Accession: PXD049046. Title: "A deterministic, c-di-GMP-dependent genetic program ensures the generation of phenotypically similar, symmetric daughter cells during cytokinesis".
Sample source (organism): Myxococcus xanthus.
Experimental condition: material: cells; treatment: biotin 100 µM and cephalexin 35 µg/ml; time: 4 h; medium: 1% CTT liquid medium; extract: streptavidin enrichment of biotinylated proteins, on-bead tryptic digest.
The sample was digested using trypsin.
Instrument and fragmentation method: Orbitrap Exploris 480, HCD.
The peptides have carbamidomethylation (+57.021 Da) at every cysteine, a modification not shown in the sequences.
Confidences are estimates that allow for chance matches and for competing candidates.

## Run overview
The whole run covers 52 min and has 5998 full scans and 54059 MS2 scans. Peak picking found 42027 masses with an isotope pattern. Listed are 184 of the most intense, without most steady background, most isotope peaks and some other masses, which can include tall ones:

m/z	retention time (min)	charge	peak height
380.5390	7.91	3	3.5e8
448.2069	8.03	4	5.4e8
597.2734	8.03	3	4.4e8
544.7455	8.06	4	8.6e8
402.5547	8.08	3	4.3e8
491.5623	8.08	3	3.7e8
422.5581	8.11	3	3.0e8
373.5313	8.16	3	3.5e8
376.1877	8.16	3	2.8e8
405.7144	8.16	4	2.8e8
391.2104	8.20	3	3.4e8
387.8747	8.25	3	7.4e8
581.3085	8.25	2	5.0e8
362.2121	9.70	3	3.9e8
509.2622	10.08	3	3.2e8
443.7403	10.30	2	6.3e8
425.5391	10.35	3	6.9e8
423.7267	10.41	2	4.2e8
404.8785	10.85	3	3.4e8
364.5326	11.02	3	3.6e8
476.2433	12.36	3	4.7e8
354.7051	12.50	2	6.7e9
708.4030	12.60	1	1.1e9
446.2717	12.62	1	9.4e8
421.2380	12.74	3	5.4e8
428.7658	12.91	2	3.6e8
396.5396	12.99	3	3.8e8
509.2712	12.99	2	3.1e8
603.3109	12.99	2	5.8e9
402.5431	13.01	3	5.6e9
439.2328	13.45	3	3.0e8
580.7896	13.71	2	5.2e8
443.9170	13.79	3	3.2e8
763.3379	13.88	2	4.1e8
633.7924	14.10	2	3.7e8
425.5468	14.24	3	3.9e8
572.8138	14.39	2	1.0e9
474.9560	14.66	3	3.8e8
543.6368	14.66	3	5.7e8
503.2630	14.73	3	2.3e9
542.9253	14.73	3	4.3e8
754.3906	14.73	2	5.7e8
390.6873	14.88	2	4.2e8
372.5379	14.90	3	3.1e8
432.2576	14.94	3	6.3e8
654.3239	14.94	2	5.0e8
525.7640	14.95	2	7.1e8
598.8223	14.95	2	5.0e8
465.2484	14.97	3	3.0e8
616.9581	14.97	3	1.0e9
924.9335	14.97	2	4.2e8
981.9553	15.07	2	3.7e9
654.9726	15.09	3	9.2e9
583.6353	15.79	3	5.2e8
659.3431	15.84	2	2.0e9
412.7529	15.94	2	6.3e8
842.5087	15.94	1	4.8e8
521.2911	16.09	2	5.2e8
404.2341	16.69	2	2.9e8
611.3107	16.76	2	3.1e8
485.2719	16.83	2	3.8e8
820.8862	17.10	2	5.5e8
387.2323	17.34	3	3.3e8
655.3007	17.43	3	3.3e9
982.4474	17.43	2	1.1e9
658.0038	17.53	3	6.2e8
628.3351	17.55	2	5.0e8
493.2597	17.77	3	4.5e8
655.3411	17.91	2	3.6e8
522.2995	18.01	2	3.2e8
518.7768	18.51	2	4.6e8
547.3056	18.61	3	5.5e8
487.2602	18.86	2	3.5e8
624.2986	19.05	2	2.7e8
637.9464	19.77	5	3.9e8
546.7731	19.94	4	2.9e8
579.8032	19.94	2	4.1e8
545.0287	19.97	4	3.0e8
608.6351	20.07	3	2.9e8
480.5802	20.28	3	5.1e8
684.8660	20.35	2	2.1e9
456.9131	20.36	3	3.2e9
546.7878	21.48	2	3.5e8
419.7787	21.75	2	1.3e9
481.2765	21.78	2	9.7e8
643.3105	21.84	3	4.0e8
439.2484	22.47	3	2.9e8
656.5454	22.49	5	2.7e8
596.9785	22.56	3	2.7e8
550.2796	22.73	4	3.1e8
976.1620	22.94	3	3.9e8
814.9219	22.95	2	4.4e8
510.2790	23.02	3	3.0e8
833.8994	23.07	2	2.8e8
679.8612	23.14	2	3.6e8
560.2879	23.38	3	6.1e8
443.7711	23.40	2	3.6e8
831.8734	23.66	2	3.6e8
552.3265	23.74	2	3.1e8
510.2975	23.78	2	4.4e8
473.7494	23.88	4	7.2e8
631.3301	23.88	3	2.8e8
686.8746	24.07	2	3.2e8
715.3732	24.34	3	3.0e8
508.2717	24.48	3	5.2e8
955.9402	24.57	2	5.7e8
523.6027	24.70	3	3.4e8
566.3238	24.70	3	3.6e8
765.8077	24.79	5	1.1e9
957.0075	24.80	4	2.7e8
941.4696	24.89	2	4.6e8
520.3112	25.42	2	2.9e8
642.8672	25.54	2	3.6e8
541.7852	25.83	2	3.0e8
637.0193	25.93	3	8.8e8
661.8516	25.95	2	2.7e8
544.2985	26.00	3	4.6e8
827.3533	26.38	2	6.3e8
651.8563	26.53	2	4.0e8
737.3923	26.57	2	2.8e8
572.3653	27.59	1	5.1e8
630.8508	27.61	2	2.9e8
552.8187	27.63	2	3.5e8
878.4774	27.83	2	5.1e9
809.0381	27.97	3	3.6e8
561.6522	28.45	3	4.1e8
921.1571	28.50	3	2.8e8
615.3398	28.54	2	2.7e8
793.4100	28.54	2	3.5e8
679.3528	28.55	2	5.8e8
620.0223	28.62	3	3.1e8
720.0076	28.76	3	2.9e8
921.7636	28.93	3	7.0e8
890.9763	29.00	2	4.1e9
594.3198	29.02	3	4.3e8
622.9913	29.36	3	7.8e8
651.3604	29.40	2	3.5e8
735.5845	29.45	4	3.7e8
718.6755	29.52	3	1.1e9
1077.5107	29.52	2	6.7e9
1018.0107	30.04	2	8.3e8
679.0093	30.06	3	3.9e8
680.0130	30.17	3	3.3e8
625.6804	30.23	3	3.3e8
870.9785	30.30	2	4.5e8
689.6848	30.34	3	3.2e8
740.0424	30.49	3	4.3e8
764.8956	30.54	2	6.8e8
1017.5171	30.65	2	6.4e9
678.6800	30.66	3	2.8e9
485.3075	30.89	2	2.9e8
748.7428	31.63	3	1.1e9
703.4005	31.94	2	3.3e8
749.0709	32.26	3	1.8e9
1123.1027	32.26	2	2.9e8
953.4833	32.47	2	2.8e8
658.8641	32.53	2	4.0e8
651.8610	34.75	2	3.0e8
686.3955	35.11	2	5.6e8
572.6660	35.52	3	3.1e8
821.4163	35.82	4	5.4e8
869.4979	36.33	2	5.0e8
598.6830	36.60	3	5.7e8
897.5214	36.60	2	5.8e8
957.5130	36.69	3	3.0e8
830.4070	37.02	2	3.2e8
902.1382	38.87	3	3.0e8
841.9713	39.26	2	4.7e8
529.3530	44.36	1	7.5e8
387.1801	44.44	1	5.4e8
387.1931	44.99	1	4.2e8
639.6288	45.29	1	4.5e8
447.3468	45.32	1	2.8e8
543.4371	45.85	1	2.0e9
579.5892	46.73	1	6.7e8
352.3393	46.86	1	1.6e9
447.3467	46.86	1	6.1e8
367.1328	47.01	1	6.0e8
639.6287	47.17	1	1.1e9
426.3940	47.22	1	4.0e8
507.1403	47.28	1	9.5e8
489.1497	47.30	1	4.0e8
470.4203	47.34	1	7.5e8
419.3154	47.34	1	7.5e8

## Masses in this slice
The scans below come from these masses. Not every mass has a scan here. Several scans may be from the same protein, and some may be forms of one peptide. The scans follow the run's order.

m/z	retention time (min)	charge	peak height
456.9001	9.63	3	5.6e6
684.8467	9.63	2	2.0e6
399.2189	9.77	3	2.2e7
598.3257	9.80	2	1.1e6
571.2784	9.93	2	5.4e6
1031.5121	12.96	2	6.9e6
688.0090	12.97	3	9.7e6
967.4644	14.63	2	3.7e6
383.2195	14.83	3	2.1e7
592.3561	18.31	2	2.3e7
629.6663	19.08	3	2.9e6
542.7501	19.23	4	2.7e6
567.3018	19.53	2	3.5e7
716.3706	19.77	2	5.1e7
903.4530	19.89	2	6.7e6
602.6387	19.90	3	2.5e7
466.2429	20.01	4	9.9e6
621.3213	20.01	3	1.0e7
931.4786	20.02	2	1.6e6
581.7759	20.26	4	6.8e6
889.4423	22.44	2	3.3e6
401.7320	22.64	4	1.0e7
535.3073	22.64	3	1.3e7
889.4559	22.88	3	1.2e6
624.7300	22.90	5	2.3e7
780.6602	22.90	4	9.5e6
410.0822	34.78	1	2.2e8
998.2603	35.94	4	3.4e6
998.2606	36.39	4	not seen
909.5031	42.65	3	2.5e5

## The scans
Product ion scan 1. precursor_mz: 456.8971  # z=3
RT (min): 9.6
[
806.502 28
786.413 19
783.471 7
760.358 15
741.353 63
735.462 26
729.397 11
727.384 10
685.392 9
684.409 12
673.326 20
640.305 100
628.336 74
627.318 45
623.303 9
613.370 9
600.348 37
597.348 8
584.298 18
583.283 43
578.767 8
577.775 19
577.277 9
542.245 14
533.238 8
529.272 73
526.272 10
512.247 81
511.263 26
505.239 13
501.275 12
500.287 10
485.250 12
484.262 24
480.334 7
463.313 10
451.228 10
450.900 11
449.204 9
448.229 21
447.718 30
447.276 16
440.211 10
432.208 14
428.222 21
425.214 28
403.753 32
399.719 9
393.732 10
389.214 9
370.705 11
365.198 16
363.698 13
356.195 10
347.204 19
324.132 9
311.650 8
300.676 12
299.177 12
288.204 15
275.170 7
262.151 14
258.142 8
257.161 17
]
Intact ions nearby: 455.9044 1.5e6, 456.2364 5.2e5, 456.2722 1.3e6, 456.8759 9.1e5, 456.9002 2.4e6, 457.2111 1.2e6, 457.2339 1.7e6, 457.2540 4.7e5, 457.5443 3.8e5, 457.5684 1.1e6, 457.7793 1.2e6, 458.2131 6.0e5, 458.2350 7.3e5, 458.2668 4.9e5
Peptide candidates:
  ARAETVTGASYSR, probability 0.90
Annotation:
ion	m/z
y2	262.151
y6-H2O++	311.650
b7-H2O++	356.195
b7++	365.198
y3	425.214
b4	428.222
p-H2O+++	450.900
p-NH3+++	451.228
a5	501.275
b5-H2O	511.263
y4	512.247
b5	529.272
y5	583.283
a6	600.348
b6	628.336
y6	640.305
y7	741.353
b8	786.413

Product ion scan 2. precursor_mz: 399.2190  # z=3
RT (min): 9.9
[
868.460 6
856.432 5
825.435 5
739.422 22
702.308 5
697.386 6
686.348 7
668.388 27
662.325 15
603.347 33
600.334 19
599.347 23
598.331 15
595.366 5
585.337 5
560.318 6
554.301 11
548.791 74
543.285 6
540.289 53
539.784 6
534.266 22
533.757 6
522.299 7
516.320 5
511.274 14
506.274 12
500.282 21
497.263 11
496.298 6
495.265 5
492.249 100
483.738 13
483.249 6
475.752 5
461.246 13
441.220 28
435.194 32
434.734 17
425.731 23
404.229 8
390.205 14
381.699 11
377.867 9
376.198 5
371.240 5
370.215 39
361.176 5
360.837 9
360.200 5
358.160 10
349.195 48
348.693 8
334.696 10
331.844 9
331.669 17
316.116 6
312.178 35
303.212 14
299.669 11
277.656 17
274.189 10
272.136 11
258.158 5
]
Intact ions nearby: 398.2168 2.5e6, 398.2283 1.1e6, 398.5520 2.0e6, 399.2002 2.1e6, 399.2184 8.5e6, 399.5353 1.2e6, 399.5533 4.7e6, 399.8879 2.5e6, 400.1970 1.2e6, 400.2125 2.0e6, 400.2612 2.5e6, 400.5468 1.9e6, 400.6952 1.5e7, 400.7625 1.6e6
Peptide candidates:
  VLDEAKVEHR, probability 0.99
Annotation:
ion	m/z
y2	312.178
int. DEA	316.116
y5++	334.696
int. LDE	358.160
y6++	370.215
y7-H2O++	425.731
y7++	434.734
y3	441.220
y8-H2O++	483.249
y8-NH3++	483.738
y8++	492.249
b9++	511.274
y9-H2O++	539.784
y4	540.289
y9++	548.791
y5	668.388
y6	739.422
y7	868.460

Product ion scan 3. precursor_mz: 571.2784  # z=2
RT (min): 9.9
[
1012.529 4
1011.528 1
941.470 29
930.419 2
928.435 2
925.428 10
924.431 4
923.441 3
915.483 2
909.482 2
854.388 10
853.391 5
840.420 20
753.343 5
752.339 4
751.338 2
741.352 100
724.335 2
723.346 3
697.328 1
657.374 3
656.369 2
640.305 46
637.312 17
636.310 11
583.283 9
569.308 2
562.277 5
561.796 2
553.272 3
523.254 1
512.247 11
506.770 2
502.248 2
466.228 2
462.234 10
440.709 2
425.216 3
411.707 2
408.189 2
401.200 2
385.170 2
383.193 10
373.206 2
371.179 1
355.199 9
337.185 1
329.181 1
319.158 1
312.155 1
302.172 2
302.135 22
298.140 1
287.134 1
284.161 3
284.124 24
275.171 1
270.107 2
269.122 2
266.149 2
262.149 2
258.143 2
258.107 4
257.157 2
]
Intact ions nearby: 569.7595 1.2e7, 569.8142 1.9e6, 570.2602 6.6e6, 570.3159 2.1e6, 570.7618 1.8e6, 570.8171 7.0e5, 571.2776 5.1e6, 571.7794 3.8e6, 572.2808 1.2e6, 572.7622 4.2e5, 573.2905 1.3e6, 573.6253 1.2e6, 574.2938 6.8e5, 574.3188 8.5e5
Relative to scan 1, the neutral mass is about 227.13 Da lighter. Recurring here: that scan's y2, y3, y4, y5, y6 and y7. Shifted by that mass: that scan's b6 to 401.200 (b4 here).
Peptide candidates:
  AETVTGASYSR, probability 0.99
Annotation:
ion	m/z
int. VTG	258.143
y2	262.149
b3-H2O	284.124
int. TVT-H2O	284.161
b3	302.135
int. TVT	302.172
int. VTGA	329.181
y7++	371.179
a4	373.206
b4-H2O	383.193
b4	401.200
y3-NH3	408.189
y8-H2O++	411.707
y3	425.216
y9-H2O++	462.234
b5	502.248
y4	512.247
p-H2O++	562.277
y5	583.283
y6	640.305
y7-H2O	723.346
y7	741.352
y8	840.420
y9	941.470

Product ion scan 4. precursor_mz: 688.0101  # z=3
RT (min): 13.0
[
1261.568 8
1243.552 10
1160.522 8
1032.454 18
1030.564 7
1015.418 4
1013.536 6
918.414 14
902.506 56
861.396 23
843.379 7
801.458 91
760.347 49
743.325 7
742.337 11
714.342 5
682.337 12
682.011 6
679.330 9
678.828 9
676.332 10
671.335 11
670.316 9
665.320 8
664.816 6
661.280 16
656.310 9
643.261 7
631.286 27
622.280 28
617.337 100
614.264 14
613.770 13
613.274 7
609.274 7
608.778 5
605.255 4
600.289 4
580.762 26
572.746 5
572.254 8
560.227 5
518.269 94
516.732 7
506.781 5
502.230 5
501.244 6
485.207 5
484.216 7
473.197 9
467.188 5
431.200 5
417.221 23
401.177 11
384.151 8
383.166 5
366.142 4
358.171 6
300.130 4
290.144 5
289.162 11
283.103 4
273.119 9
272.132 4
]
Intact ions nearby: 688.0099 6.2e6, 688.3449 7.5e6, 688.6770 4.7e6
Peptide candidates:
  KNDDSTVTGNQTLAVTQNR, probability 0.99
Annotation:
ion	m/z
y2-NH3	272.132
int. TGN	273.119
y2	289.162
int. GNQ	300.130
b3	358.171
int. TGNQ	401.177
y3	417.221
b8++	431.200
b4	473.197
y4-NH3	501.244
y9-H2O++	506.781
b10++	516.732
y4	518.269
b5	560.227
b11-NH3++	572.254
b11++	580.762
y5	617.337
b12-H2O++	622.280
b12++	631.286
b6-H2O	643.261
b6	661.280
b13-H2O++	678.828
b13-H2O++ isotope	679.330
p-H2O+++	682.011
p-NH3+++	682.337
b14-H2O++	714.342
b7-H2O	742.337
b7-NH3	743.325
b7	760.347
y7	801.458
b8-H2O	843.379
b8	861.396
y8	902.506
b9	918.414
y9-NH3	1013.536
y9	1030.564
b10	1032.454
b11	1160.522
b12-H2O	1243.552
b12	1261.568

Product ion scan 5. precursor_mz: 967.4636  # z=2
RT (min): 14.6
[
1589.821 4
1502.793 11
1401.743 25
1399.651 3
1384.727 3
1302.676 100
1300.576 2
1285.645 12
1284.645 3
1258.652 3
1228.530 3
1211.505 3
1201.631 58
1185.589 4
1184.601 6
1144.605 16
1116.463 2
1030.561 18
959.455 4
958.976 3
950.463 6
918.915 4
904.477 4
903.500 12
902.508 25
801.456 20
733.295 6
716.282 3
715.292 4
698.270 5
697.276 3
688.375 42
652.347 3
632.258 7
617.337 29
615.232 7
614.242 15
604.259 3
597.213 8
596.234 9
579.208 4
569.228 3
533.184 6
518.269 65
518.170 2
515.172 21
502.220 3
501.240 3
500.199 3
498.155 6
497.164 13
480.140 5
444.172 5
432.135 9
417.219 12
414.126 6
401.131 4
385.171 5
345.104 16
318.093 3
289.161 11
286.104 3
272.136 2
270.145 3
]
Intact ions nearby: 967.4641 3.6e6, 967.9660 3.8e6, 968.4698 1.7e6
Relative to scan 4, the neutral mass is about 128.10 Da lighter. The peaks in common include scan 4's y2, y3, y4, y5, y7, y8 and y9. Moved by the same mass: scan 4's b4 to 345.104 (b3 here), b5 to 432.135 (b4 here), b6 to 533.184 (b5 here), b7 to 632.258 (b6 here), b8 to 733.295 (b7 here).
Peptide candidates:
  NDDSTVTGNQTLAVTQNR, probability 0.99
Annotation:
ion	m/z
y2-NH3	272.136
y2	289.161
int. DDS	318.093
b3	345.104
b4-H2O	414.126
y3	417.219
b4	432.135
y4-NH3	501.240
b5-H2O	515.172
y4	518.269
b5	533.184
a6	604.259
b6-H2O	614.242
b6-NH3	615.232
y5	617.337
b6	632.258
y6	688.375
b7-H2O	715.292
b7-NH3	716.282
b7	733.295
y7	801.456
y8	902.508
y9	1030.561
y10	1144.605
y11-NH3	1184.601
y11	1201.631
b12-H2O	1228.530
y12-NH3	1285.645
b13-NH3	1300.576
y12	1302.676
y13-NH3	1384.727
y13	1401.743
y14	1502.793
y15	1589.821

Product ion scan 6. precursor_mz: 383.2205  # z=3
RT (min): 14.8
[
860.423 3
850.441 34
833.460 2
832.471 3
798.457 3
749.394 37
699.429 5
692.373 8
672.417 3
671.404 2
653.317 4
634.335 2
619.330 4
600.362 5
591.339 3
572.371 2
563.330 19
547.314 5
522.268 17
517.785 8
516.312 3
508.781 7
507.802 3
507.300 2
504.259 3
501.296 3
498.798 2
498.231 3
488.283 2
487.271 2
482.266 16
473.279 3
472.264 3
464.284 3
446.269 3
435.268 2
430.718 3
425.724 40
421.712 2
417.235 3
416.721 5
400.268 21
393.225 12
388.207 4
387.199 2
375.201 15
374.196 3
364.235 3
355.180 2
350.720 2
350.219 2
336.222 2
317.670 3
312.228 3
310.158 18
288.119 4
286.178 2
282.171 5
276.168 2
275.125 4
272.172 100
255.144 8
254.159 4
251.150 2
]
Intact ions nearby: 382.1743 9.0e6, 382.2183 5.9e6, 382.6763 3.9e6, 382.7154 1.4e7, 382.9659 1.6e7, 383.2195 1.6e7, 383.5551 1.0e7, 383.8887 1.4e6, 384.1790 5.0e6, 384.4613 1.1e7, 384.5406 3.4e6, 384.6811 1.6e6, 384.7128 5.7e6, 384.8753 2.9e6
Peptide candidates:
  LALTGEYPKR, probability 0.50
  LALTGEYKPR, probability 0.45
These differ by one swap of neighbours.
Annotation (top candidate):
ion	m/z
y4++	282.171
int. ALT	286.178
int. TGE	288.119
y6++	375.201
y3	400.268
y7-H2O++	416.721
y7++	425.724
y8++	482.266
b9++	487.271
y9-H2O++	508.781
y9++	517.785
y4	563.330
y5	692.373
y6	749.394
y7	850.441

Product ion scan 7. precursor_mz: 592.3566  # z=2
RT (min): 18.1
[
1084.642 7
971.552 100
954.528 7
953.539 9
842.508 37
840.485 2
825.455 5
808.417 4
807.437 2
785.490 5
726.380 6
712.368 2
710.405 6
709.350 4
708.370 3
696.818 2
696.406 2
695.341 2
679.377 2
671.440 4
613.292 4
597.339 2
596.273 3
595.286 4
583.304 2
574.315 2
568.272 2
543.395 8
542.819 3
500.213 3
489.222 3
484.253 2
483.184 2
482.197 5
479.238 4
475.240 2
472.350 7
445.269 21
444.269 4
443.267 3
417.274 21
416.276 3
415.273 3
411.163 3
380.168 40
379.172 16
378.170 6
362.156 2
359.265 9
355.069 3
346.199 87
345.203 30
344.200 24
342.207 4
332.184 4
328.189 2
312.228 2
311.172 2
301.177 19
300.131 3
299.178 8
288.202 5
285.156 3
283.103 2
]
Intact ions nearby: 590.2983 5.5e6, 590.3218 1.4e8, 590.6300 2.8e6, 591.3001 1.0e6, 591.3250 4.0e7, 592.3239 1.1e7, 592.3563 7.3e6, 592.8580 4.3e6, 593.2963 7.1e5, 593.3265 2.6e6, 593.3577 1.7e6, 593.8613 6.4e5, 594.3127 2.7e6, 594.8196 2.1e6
Peptide candidates:
  VIEGNQALLVK, probability 0.99
Annotation:
ion	m/z
int. GNQ	300.131
b3	342.207
y3	359.265
y4	472.350
y10++	542.819
y5	543.395
y6	671.440
b7-NH3	695.341
b7	712.368
y7	785.490
b8-H2O	807.437
b8-NH3	808.417
b8	825.455
y8	842.508
y9-H2O	953.539
y9-NH3	954.528
y9	971.552
y10	1084.642

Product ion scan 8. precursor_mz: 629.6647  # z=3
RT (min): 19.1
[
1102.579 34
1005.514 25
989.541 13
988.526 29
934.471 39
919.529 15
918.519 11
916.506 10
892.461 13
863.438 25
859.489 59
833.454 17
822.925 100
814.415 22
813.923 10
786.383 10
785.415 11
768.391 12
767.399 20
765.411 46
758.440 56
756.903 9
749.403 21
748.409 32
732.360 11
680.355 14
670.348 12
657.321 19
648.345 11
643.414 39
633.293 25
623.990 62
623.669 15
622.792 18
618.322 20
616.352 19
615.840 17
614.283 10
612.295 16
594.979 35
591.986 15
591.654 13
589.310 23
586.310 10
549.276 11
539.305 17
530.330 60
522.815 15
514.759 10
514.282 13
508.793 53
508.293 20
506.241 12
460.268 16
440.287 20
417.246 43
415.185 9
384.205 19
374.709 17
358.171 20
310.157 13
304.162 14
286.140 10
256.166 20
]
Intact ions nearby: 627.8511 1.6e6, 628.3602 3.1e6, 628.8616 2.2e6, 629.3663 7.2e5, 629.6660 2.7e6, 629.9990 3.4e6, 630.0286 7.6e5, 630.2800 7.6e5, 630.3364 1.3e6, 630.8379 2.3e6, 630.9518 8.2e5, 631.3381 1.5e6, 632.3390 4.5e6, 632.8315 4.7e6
Peptide candidates:
  NKDGLEKNETDIILER, probability 0.99
Annotation:
ion	m/z
int. DGL	286.140
y2	304.162
b3	358.171
b7-H2O++	384.205
int. DGLE	415.185
y3	417.246
b9-NH3++	506.241
b9++	514.759
y4	530.330
y15+++	591.654
y15+++ isotope	591.986
b11-NH3++	614.283
y10++	615.840
b11++	622.792
p-NH3+++	623.990
y5	643.414
b6	657.321
y11++	680.355
y13-NH3++	756.903
y6	758.440
y13++	765.411
b7-H2O	767.399
b7-NH3	768.391
b7	785.415
y14-H2O++	813.923
y14-NH3++	814.415
y14++	822.925
y7	859.489
y8	988.526
y9	1102.579

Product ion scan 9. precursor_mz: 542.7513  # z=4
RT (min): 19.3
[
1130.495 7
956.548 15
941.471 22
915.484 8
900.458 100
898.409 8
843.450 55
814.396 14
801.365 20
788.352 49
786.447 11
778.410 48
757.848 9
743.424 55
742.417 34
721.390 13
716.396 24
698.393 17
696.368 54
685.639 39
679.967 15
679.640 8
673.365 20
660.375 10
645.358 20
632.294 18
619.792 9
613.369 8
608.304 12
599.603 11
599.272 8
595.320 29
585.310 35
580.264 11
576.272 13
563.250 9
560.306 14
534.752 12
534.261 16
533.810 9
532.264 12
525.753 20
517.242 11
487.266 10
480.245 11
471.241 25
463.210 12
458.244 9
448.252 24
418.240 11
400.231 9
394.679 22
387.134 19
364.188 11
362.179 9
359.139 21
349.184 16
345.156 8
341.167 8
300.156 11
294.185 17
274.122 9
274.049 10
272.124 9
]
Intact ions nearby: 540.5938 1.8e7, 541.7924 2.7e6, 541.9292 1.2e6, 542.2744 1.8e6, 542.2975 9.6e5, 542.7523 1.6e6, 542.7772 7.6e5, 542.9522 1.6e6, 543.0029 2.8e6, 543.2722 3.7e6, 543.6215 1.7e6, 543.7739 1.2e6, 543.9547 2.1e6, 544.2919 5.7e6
Peptide candidates:
  ICVGHSFELAEHPDESANR, probability 0.99
Annotation:
ion	m/z
b2	274.122
y7++	394.679
y8++	463.210
y10++	563.250
y5	576.272
y15+++	580.264
y16+++	599.272
y16+++ isotope	599.603
y11++	619.792
y17+++	632.294
y18+++	685.639
y13++	757.848
y7	788.352
b7	801.365
y16++	898.409
Probably co-isolated: AAYGLQADFK (2+, m/z 542.28): y4 480.245, y5 608.304, y6 721.390, y7 778.410, y8 941.471

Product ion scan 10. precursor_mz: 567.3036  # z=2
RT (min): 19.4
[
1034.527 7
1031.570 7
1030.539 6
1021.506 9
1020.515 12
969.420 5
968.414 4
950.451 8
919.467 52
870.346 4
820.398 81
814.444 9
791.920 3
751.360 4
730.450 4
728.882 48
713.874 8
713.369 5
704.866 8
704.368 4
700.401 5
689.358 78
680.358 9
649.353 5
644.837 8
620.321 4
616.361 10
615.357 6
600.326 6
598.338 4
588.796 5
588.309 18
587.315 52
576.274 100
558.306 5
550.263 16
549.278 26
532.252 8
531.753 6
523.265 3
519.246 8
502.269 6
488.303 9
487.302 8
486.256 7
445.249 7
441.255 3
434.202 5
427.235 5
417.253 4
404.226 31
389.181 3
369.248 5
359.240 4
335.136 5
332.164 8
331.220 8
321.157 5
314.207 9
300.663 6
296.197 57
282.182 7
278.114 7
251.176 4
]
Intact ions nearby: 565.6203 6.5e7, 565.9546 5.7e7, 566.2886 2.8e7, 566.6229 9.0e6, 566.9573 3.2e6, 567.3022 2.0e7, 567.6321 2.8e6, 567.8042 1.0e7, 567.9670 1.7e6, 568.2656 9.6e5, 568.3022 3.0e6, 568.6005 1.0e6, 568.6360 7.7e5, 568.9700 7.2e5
Peptide candidates:
  LTVMLGDGTAR, probability 0.99
Annotation:
ion	m/z
b3-H2O	296.197
b3	314.207
int. TVM	332.164
y4	404.226
a4	417.253
b4-H2O	427.235
b4	445.249
y6	576.274
b6	615.357
y7	689.358
y8	820.398
y9	919.467
y10	1020.515
Probably co-isolated: VGYNIPLSDR (2+, m/z 567.30): b4 434.202, y5 587.315, y6 700.401, y7 814.444, y9 1034.527

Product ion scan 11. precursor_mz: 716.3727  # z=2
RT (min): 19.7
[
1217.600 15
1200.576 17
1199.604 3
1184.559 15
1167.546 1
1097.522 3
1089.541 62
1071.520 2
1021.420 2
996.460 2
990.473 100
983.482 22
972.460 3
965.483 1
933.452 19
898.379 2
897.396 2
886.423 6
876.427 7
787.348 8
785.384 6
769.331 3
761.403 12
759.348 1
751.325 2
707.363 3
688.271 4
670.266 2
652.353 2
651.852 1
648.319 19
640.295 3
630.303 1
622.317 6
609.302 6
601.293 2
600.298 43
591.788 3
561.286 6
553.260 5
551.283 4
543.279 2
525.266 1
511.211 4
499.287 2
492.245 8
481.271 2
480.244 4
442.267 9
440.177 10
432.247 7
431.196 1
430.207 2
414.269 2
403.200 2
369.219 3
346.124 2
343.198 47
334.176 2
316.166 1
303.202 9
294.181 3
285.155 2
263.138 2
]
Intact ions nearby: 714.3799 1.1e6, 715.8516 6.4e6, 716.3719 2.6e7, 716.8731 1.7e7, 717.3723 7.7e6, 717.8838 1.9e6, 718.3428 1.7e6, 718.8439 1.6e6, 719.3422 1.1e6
Peptide candidates:
  TLQVGGDLSEEVGK, probability 0.99
Annotation:
ion	m/z
int. QVG	285.155
y3	303.202
b3	343.198
int. SEE	346.124
a4	414.269
y8-NH3++	430.207
y4	432.247
b4	442.267
b5	499.287
y5-H2O	543.279
y5	561.286
y12-H2O++	600.298
y12++	609.302
y6-H2O	630.303
y6	648.319
p-H2O++	707.363
y7	761.403
y8	876.427
y9	933.452
y10-H2O	972.460
y10	990.473
y11	1089.541
y12-NH3	1200.576
y12	1217.600

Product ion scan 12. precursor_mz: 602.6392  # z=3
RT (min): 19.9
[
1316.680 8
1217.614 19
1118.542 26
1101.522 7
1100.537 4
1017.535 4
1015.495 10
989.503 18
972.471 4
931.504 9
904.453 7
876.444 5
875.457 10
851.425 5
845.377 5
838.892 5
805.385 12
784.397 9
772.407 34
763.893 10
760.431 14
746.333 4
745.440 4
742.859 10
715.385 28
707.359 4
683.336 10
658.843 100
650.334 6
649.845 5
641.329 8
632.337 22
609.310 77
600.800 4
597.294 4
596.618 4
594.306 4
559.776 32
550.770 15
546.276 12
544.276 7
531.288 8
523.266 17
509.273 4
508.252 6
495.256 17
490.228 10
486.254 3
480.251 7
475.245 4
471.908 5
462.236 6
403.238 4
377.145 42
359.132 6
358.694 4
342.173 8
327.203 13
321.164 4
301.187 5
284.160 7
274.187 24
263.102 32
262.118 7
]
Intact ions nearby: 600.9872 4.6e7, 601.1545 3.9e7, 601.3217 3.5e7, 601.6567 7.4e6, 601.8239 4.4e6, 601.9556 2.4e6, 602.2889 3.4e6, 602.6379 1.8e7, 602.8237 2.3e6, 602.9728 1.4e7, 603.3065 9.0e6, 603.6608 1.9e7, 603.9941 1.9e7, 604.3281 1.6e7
Peptide candidates:
  DFNIVVENDKTQEVR, probability 0.99
Annotation:
ion	m/z
int. FN	262.118
b2	263.102
y2	274.187
int. NIV	327.203
b3-H2O	359.132
b3	377.145
a4	462.236
b4	490.228
y8++	495.256
y4	531.288
y9-H2O++	550.770
y9++	559.776
y10-NH3++	600.800
y10++	609.310
y5	632.337
y11-NH3++	650.334
y11++	658.843
y12++	715.385
y6	760.431
y13-NH3++	763.893
y13++	772.407
y7	875.457
y8-NH3	972.471
y8	989.503
y9-H2O	1100.537
y9-NH3	1101.522
y9	1118.542
y10	1217.614
y11	1316.680

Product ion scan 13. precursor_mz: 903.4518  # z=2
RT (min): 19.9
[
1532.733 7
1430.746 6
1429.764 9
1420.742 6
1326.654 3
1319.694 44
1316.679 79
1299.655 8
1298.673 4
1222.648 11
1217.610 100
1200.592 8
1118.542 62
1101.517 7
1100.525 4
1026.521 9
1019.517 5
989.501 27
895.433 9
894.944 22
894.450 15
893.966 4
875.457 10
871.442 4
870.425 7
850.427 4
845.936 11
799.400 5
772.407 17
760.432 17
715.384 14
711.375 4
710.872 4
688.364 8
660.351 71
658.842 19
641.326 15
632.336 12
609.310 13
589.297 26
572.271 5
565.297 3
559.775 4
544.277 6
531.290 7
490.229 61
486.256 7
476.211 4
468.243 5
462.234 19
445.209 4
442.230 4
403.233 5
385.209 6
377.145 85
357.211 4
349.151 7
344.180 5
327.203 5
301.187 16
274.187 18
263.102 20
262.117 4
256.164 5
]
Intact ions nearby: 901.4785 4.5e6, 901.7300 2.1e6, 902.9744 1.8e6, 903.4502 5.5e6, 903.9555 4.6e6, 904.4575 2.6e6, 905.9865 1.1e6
The same neutral mass as scan 12, at another charge and at about the same time. Recurring here: scan 12's y9, y9++, y10, y10++, y11, y11++, y12++ and y13++.
Peptide candidates:
  DFNIVVENDKTQEVR, probability 0.99
Annotation:
ion	m/z
int. FN	262.117
b2	263.102
y2	274.187
int. NIV	327.203
a3	349.151
b3	377.145
y3	403.233
int. VVEN	442.230
a4	462.234
b4	490.229
y4	531.290
y9++	559.775
b5-NH3	572.271
b5	589.297
y10++	609.310
y5	632.336
y11++	658.842
b6	688.364
y12++	715.384
y6	760.432
y13++	772.407
b7-H2O	799.400
y14++	845.936
y7	875.457
p-H2O++	894.450
p-NH3++	894.944
y8	989.501
y9-H2O	1100.525
y9-NH3	1101.517
y9	1118.542
y10-NH3	1200.592
y10	1217.610
y11-H2O	1298.673
y11-NH3	1299.655
y11	1316.679
y12	1429.764
b13	1532.733
Probably co-isolated: AALETPPVGVAGTPGGEPGK (2+, m/z 902.97): b3 256.164, y3 301.187, b4 385.209, b5 486.256, y7 641.326, y10 870.425, y12 1026.521, y14 1222.648, y15 1319.694, y16 1420.742

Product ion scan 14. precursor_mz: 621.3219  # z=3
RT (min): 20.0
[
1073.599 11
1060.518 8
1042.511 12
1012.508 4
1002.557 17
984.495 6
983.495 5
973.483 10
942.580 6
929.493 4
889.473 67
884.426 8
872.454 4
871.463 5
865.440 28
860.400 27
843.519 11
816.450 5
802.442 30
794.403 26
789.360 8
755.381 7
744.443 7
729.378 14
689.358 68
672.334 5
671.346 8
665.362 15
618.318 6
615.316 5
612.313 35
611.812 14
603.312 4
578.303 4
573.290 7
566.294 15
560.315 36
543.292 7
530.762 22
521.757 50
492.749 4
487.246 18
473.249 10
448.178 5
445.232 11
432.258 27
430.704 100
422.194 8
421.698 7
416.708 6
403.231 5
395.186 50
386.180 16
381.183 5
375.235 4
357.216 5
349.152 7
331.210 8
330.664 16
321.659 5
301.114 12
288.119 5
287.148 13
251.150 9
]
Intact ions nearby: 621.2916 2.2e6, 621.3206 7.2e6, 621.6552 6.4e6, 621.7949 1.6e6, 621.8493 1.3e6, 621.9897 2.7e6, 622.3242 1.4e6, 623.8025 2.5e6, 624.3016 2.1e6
Peptide candidates:
  HLGHQSEALSIEQGSLR, probability 0.99
Annotation:
ion	m/z
b2	251.150
b5++	287.148
int. SEA	288.119
b6-H2O++	321.659
b6++	330.664
y3	375.235
b7-H2O++	386.180
b7++	395.186
b8-H2O++	421.698
b8-NH3++	422.194
b8++	430.704
y4	432.258
b4	445.232
b9++	487.246
b10-H2O++	521.757
b10++	530.762
y5-NH3	543.292
y5	560.315
b5	573.290
b11-H2O++	578.303
p-H2O+++	615.316
y6-H2O	671.346
y6-NH3	672.334
y6	689.358
b7	789.360
y7	802.442
b8	860.400
y8-H2O	871.463
y8-NH3	872.454
y8	889.473
b9	973.483
y9	1002.557
b10-H2O	1042.511
b10	1060.518
y10	1073.599

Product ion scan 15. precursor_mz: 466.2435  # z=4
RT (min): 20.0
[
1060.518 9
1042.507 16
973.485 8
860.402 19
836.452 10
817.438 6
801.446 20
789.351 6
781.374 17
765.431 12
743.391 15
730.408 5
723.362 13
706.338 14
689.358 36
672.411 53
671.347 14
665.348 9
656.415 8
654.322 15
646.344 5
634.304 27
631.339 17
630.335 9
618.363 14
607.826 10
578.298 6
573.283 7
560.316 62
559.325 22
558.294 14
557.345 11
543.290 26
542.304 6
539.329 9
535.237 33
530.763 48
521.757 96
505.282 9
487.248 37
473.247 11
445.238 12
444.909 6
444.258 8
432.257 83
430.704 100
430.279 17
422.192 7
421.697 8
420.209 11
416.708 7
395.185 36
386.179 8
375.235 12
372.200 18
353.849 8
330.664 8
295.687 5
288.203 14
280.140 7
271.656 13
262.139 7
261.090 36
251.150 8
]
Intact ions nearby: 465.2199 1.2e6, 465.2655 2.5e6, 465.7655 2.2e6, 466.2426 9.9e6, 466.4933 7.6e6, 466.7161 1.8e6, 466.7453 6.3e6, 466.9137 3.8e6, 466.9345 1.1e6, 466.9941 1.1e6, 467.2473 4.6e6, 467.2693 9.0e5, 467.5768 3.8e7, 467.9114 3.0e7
Same neutral mass as scan 14, in a different charge state and at about the same time. Recurring here: that scan's b9, b9++, b10, b10++, y3, y4, y5 and y6.
Peptide candidates:
  HLGHQSEALSIEQGSLR, probability 0.99
Annotation:
ion	m/z
b2	251.150
y5-H2O++	271.656
y2	288.203
b6++	330.664
y3	375.235
b7-H2O++	386.179
b7++	395.185
b8-H2O++	421.697
b8-NH3++	422.192
b8++	430.704
y4	432.257
b9++	487.248
b10-H2O++	521.757
b10++	530.763
y5-H2O	542.304
y5-NH3	543.290
y5	560.316
b11-H2O++	578.298
y6-H2O	671.347
y6	689.358
b8	860.402
b9	973.485
b10-H2O	1042.507
b10	1060.518

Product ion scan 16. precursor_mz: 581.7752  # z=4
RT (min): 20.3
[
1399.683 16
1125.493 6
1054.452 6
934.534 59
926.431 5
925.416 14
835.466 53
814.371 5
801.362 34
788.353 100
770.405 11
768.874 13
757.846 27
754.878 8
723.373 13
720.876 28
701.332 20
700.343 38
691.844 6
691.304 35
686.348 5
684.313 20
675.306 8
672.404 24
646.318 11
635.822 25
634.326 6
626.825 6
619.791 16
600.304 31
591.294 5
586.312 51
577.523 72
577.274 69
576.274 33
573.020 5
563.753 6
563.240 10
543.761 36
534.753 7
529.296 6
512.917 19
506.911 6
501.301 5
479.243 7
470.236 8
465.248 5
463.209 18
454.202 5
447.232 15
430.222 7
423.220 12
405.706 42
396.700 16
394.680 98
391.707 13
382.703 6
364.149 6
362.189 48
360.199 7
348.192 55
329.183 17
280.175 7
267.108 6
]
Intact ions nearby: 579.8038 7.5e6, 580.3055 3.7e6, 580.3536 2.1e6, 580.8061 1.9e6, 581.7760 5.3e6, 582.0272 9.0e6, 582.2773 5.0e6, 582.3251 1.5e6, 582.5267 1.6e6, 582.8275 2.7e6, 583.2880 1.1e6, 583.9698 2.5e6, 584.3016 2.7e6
Against scan 9, this peptide measures about 156.10 Da heavier. Shared peaks include that scan's y5, y7, y7++, y8++, y11++ and y13++. Moved by the same mass: scan 9's b2 to 430.222 (b3 here).
Peptide candidates:
  RICVGHSFELAEHPDESANR, probability 0.99
Annotation:
ion	m/z
int. EH	267.108
y3	360.199
b6++	362.189
int. SFE	364.149
y7++	394.680
b7-H2O++	396.700
b7++	405.706
b3	430.222
y4	447.232
y8-H2O++	454.202
y8++	463.209
b8-H2O++	470.236
b8++	479.243
a4	501.301
b13+++	512.917
b4	529.296
b9-H2O++	534.753
b9++	543.761
y5	576.274
p-H2O++++	577.274
p-NH3++++	577.523
b5	586.312
b10-H2O++	591.294
b10++	600.304
y11++	619.791
b11++	635.822
y12-H2O++	675.306
y12++	684.313
y6	691.304
b12++	700.343
b6	723.373
y13++	757.846
b13++	768.874
y7	788.353
y14++	801.362
y8	925.416
y9	1054.452
y10	1125.493
b12	1399.683
Probably co-isolated: TQVYGEVVLR (2+, m/z 582.32): b3 329.183, y6 672.404, y7 835.466, y8 934.534

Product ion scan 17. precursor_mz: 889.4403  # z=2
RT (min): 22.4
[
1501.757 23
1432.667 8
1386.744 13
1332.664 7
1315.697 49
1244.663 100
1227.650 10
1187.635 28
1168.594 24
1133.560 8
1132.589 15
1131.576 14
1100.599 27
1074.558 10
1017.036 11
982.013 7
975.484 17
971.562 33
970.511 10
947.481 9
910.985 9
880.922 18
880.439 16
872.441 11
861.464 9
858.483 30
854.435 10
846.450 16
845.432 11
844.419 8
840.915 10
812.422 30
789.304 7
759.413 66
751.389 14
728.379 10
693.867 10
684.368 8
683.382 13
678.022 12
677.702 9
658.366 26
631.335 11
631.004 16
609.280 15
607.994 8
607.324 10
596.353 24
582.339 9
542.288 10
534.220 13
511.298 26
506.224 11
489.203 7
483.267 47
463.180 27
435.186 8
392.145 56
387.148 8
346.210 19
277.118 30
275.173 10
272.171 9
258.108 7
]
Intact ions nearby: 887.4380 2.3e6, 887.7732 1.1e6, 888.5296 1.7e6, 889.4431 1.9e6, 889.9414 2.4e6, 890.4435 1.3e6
Peptide candidates:
  FEDAAGSELVYLHAQK, probability 0.99
Annotation:
ion	m/z
int. DAA	258.108
y2	275.173
b2	277.118
y3	346.210
int. EDAA	387.148
b3	392.145
a4	435.186
b4	463.180
y4	483.267
a5	506.224
b5	534.220
y9-NH3++	542.288
y5	596.353
y12++	658.366
y13++	693.867
y14++	751.389
y6	759.413
b8-H2O	789.304
y7	858.483
p-H2O++	880.439
p-NH3++	880.922
y8	971.562
y9	1100.599
y10	1187.635
y11-NH3	1227.650
y11	1244.663
y12	1315.697
y13	1386.744
b13	1432.667
y14	1501.757

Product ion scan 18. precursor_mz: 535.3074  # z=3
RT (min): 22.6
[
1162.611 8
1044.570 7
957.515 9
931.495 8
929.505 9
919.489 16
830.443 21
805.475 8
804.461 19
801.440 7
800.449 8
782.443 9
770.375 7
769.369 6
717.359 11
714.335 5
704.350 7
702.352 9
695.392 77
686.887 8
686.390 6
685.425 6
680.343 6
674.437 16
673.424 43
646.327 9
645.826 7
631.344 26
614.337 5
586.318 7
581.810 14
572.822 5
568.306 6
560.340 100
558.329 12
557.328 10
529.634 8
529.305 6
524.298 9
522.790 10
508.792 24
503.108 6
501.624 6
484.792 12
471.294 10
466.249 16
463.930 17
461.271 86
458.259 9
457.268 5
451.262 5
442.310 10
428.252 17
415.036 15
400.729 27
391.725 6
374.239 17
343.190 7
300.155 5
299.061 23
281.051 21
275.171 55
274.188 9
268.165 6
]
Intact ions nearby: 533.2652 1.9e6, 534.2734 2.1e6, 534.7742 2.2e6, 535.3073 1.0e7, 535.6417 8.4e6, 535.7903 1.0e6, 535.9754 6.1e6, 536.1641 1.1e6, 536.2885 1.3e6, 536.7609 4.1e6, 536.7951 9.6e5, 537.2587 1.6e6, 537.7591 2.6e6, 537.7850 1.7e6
Peptide candidates:
  TLKVDKDMLVSVAGK, probability 0.99
Annotation:
ion	m/z
y3	275.171
y4	374.239
b7-H2O++	391.725
b7++	400.729
y5	461.271
y13+++	463.930
b8++	466.249
int. KVDK	471.294
y14+++	501.624
b9++	522.790
y10++	524.298
p-H2O+++	529.305
p-NH3+++	529.634
b5	557.328
y6	560.340
y11++	581.810
y12++	631.344
y7	673.424
b6	685.425
y13-H2O++	686.390
y13-H2O++ isotope	686.887
y13++	695.392
b7-H2O	782.443
b7	800.449
y8	804.461
y9	919.489
b8	931.495
b9	1044.570
y11	1162.611

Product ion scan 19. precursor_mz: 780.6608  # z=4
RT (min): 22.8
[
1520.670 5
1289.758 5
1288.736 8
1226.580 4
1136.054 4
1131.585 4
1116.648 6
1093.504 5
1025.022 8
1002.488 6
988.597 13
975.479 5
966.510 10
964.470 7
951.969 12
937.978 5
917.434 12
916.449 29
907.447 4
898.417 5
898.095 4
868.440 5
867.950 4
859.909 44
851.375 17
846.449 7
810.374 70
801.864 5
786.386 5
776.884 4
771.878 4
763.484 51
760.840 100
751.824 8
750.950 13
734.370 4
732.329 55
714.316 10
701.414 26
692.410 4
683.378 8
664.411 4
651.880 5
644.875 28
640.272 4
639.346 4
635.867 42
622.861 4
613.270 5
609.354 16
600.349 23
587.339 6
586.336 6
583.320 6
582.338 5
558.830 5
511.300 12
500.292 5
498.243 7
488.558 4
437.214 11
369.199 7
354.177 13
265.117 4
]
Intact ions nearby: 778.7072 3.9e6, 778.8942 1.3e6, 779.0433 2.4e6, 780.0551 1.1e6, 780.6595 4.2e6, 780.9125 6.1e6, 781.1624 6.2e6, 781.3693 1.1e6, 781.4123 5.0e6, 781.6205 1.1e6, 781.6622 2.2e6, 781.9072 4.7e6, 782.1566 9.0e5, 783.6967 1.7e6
Peptide candidates:
  VTPRPVIPGAQTAIVVGPSGEEIHTDEHGR, probability 0.99
Annotation:
ion	m/z
int. PGAQ	354.177
y3	369.199
y13+++	488.558
y4	498.243
b11++	558.830
b12-H2O++	600.349
b12++	609.354
y5	613.270
b13-H2O++	635.867
b13++	644.875
b14-H2O++	692.410
b14++	701.414
y6	714.316
y13++	732.329
b15++	750.950
y14++	760.840
b7	763.484
y23+++	786.386
y15-NH3++	801.864
y15++	810.374
y7	851.375
y16++	859.909
y17-H2O++	907.447
y17++	916.449
y18++	951.969
b10	988.597
y19++	1002.488
y9	1093.504
b11	1116.648
b13	1288.736
y14	1520.670
Probably co-isolated: GQGPETTIVHHAAPAPVAASVGVEYTAPAAPR (4+, m/z 781.40): y5 511.300, y6 582.338, y8 846.449, y11 1131.585

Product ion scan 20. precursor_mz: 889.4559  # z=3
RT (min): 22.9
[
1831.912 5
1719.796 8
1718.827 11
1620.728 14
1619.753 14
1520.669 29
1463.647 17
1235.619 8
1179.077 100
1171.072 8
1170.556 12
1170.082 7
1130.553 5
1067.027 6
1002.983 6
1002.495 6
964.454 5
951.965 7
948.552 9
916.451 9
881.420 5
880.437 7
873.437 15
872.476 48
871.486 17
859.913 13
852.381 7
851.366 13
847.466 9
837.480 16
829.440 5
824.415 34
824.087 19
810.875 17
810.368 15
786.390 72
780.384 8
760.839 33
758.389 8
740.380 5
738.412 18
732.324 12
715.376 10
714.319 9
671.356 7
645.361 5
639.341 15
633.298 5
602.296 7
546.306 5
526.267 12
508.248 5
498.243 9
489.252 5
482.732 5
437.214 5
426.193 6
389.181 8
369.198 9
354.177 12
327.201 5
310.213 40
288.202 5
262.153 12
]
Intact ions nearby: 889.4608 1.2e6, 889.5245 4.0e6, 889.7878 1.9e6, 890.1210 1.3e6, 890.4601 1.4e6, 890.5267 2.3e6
Against scan 19, the neutral mass is about 453.27 Da lighter. Recurring here: scan 19's y14, y14++, y15++, y16++, y17++, y18++, y19++ and y23+++. Moved by the same mass: that scan's b7 to 310.213 (b3 here).
Peptide candidates:
  PVIPGAQTAIVVGPSGEEIHTDEHGR, probability 0.99
Annotation:
ion	m/z
b3	310.213
int. PGAQ	354.177
y3	369.198
y7++	426.193
y8++	482.732
y4	498.243
b7-H2O	645.361
y6	714.319
y13++	732.324
y14++	760.839
y23+++	786.390
y15++	810.368
y15++ isotope	810.875
y24+++	824.087
y24+++ isotope	824.415
y7	851.366
y16++	859.913
y17++	916.451
b10	948.552
y18++	951.965
y8	964.454
y19++	1002.495
y22++	1130.553
y23-H2O++	1170.082
y23-NH3++	1170.556
y23++	1179.077
y24++	1235.619
y13	1463.647
y14	1520.669
y15	1619.753
y16	1718.827
y17	1831.912

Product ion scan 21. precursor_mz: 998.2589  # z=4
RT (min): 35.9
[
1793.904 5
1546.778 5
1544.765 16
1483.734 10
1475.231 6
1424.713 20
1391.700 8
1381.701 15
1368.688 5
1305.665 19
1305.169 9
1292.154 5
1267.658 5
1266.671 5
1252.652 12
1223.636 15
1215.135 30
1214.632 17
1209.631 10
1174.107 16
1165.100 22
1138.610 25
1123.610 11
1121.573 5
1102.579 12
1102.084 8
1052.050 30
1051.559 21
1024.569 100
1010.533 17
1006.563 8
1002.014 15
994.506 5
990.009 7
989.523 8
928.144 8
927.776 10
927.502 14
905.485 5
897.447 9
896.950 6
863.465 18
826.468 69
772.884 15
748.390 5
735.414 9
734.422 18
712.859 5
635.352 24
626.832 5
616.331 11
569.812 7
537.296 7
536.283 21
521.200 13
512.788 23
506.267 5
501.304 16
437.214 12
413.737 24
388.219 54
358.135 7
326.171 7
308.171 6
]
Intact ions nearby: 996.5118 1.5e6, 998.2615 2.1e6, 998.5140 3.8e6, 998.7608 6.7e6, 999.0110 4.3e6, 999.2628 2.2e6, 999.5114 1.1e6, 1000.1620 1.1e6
Peptide candidates:
  IGHEVVVEFLEGDPDRPIVTGSVYN[Deamidated]GANPTPIDLPGSK, probability 0.95
Annotation:
ion	m/z
b3	308.171
int. PID	326.171
int. N[Deamidated]GAN	358.135
y4	388.219
y8++	413.737
b4	437.214
y5	501.304
y10++	512.788
b5	536.283
y11++	569.812
y6	616.331
b11++	626.832
b6	635.352
b13++	712.859
b7	734.422
y15++	772.884
y8	826.468
b8	863.465
b16++	896.950
b16++ isotope	897.447
y20++	994.506
b18++	1002.014
y10-H2O	1006.563
b9	1010.533
y10	1024.569
b19++	1051.559
b20++	1102.084
b20++ isotope	1102.579
b10	1123.610
y11	1138.610
b22-H2O++	1165.100
b22++	1174.107
b23-H2O++	1214.632
b23-NH3++	1215.135
b23++	1223.636
b11	1252.652
y13	1266.671
b24++	1305.169
b24++ isotope	1305.665
y14	1381.701
b13	1424.713
b28-NH3++	1475.231
b28++	1483.734
y15	1544.765

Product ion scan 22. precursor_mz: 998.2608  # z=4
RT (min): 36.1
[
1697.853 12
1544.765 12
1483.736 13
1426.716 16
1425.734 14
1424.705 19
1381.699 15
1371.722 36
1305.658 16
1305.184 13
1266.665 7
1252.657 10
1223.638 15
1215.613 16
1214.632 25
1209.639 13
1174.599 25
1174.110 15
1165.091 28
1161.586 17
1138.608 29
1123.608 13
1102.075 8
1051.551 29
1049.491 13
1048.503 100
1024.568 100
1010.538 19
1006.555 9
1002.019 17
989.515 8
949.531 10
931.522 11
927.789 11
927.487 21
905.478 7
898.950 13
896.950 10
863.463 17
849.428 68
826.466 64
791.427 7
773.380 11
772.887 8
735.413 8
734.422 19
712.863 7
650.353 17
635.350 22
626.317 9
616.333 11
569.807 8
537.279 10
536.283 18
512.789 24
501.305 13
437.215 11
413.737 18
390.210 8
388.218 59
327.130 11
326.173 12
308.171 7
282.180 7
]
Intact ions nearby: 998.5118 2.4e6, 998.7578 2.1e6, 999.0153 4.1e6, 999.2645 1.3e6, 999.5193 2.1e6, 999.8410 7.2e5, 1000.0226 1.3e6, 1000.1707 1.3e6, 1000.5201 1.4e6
Same precursor as scan 21 and at about the same time. Shared peaks include that scan's y10, y10++, y11, y11++, y13, y14, y15 and y15++.
Peptide candidates:
  IGHEVVVEFLEGDPDRPIVTGSVYN[Deamidated]GANPTPIDLPGSK, probability 0.98
Annotation:
ion	m/z
b3	308.171
int. PID	326.173
y4	388.218
y8++	413.737
b4	437.215
y5	501.305
y10++	512.789
b5	536.283
y11++	569.807
y6	616.333
b6	635.350
b13++	712.863
b7	734.422
y15++	772.887
y8	826.466
b8	863.463
b16++	896.950
b26+++	927.789
b18++	1002.019
y10-H2O	1006.555
b9	1010.538
y10	1024.568
b19++	1051.551
b20++	1102.075
b10	1123.608
y11	1138.608
b22-H2O++	1165.091
b22++	1174.110
y12	1209.639
b23-H2O++	1214.632
b23++	1223.638
b11	1252.657
y13	1266.665
b24++	1305.184
y14	1381.699
b13	1424.705
b27++	1426.716
b28++	1483.736
y15	1544.765

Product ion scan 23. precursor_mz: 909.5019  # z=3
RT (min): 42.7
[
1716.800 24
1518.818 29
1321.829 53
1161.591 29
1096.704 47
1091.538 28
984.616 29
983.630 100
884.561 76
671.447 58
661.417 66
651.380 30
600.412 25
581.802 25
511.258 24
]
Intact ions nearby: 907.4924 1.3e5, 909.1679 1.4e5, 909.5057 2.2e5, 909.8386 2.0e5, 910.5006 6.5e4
Peptide candidates:
  ADLPVANYFVAAGDPGALVNVAGVAILK selected as M+1, probability 0.85
  ADLPVAN[Deamidated]YFVAAGDPGALVNVAGVAILK, probability 0.05
The extra dalton could be deamidation or an isotope peak.
Annotation (top candidate):
ion	m/z
y6	600.412
y14++	661.417
y7	671.447
y9	884.561
y10	983.630
y11	1096.704
b11	1161.591
y14	1321.829

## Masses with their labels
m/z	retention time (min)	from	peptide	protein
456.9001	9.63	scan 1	ARAETVTGASYSR	Rhs element Vgr family protein (Q1D312)
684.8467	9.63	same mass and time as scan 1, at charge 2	ARAETVTGASYSR	Rhs element Vgr family protein (Q1D312)
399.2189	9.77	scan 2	VLDEAKVEHR	Rhs element Vgr family protein (Q1D312)
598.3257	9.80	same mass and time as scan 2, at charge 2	VLDEAKVEHR	Rhs element Vgr family protein (Q1D312)
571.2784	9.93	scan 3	AETVTGASYSR	Rhs element Vgr family protein (Q1D312)
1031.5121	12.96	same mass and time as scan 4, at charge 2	KNDDSTVTGNQTLAVTQNR	Rhs element Vgr family protein (Q1D312)
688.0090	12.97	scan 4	KNDDSTVTGNQTLAVTQNR	Rhs element Vgr family protein (Q1D312)
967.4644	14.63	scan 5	NDDSTVTGNQTLAVTQNR	Rhs element Vgr family protein (Q1D312)
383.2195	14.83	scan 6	LALTGEYPKR (uncertain)	Rhs element Vgr family protein (Q1D312), if the peptide is right
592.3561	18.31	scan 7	VIEGNQALLVK	Rhs element Vgr family protein (Q1D312)
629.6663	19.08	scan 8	NKDGLEKNETDIILER	Uncharacterized protein (Q846S6)
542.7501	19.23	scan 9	ICVGHSFELAEHPDESANR	Rhs element Vgr family protein (Q1D312)
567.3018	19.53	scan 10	LTVMLGDGTAR	Rhs element Vgr family protein (Q1D312)
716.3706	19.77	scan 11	TLQVGGDLSEEVGK	Rhs element Vgr family protein (Q1D312)
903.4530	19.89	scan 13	DFNIVVENDKTQEVR	Rhs element Vgr family protein (Q1D312)
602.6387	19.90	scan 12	DFNIVVENDKTQEVR	Rhs element Vgr family protein (Q1D312)
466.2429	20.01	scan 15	HLGHQSEALSIEQGSLR	Rhs element Vgr family protein (Q1D312)
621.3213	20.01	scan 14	HLGHQSEALSIEQGSLR	Rhs element Vgr family protein (Q1D312)
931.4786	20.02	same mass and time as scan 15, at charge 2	HLGHQSEALSIEQGSLR	Rhs element Vgr family protein (Q1D312)
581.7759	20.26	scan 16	RICVGHSFELAEHPDESANR	Rhs element Vgr family protein (Q1D312)
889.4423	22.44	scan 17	FEDAAGSELVYLHAQK	Rhs element Vgr family protein (Q1D312)
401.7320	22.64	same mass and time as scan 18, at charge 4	TLKVDKDMLVSVAGK	Rhs element Vgr family protein (Q1D312)
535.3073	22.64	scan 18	TLKVDKDMLVSVAGK	Rhs element Vgr family protein (Q1D312)
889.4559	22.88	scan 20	PVIPGAQTAIVVGPSGEEIHTDEHGR	Rhs element Vgr family protein (Q1D312)
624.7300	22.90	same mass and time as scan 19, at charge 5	VTPRPVIPGAQTAIVVGPSGEEIHTDEHGR	Rhs element Vgr family protein (Q1D312)
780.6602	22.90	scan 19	VTPRPVIPGAQTAIVVGPSGEEIHTDEHGR	Rhs element Vgr family protein (Q1D312)
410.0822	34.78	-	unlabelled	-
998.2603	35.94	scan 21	IGHEVVVEFLEGDPDRPIVTGSVYN[Deamidated]GANPTPIDLPGSK	Rhs element Vgr family protein (Q1D312)
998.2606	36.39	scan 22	IGHEVVVEFLEGDPDRPIVTGSVYN[Deamidated]GANPTPIDLPGSK	Rhs element Vgr family protein (Q1D312)
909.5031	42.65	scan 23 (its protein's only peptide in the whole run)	ADLPVANYFVAAGDPGALVNVAGVAILK selected as M+1	Iron ABC transporter substrate-binding protein (A0AAE6FVP4) (rests on one peptide)

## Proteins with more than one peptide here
- Scans 1, 2, 3, 4, 5, 7, 9, 10, 11, 12, 13, 14, 15, 16, 17, 18, 19, 20, 21 and 22: 17 peptides of Rhs element Vgr family protein (MXAN_4800, Q1D312). These scans cover residues 67-77, 132-141, 289-321, 330-346, 369-398, 438-475, 496-526, 540-569, 658-671 and 674-688 of its 754 residues. Scan 6 may belong here too.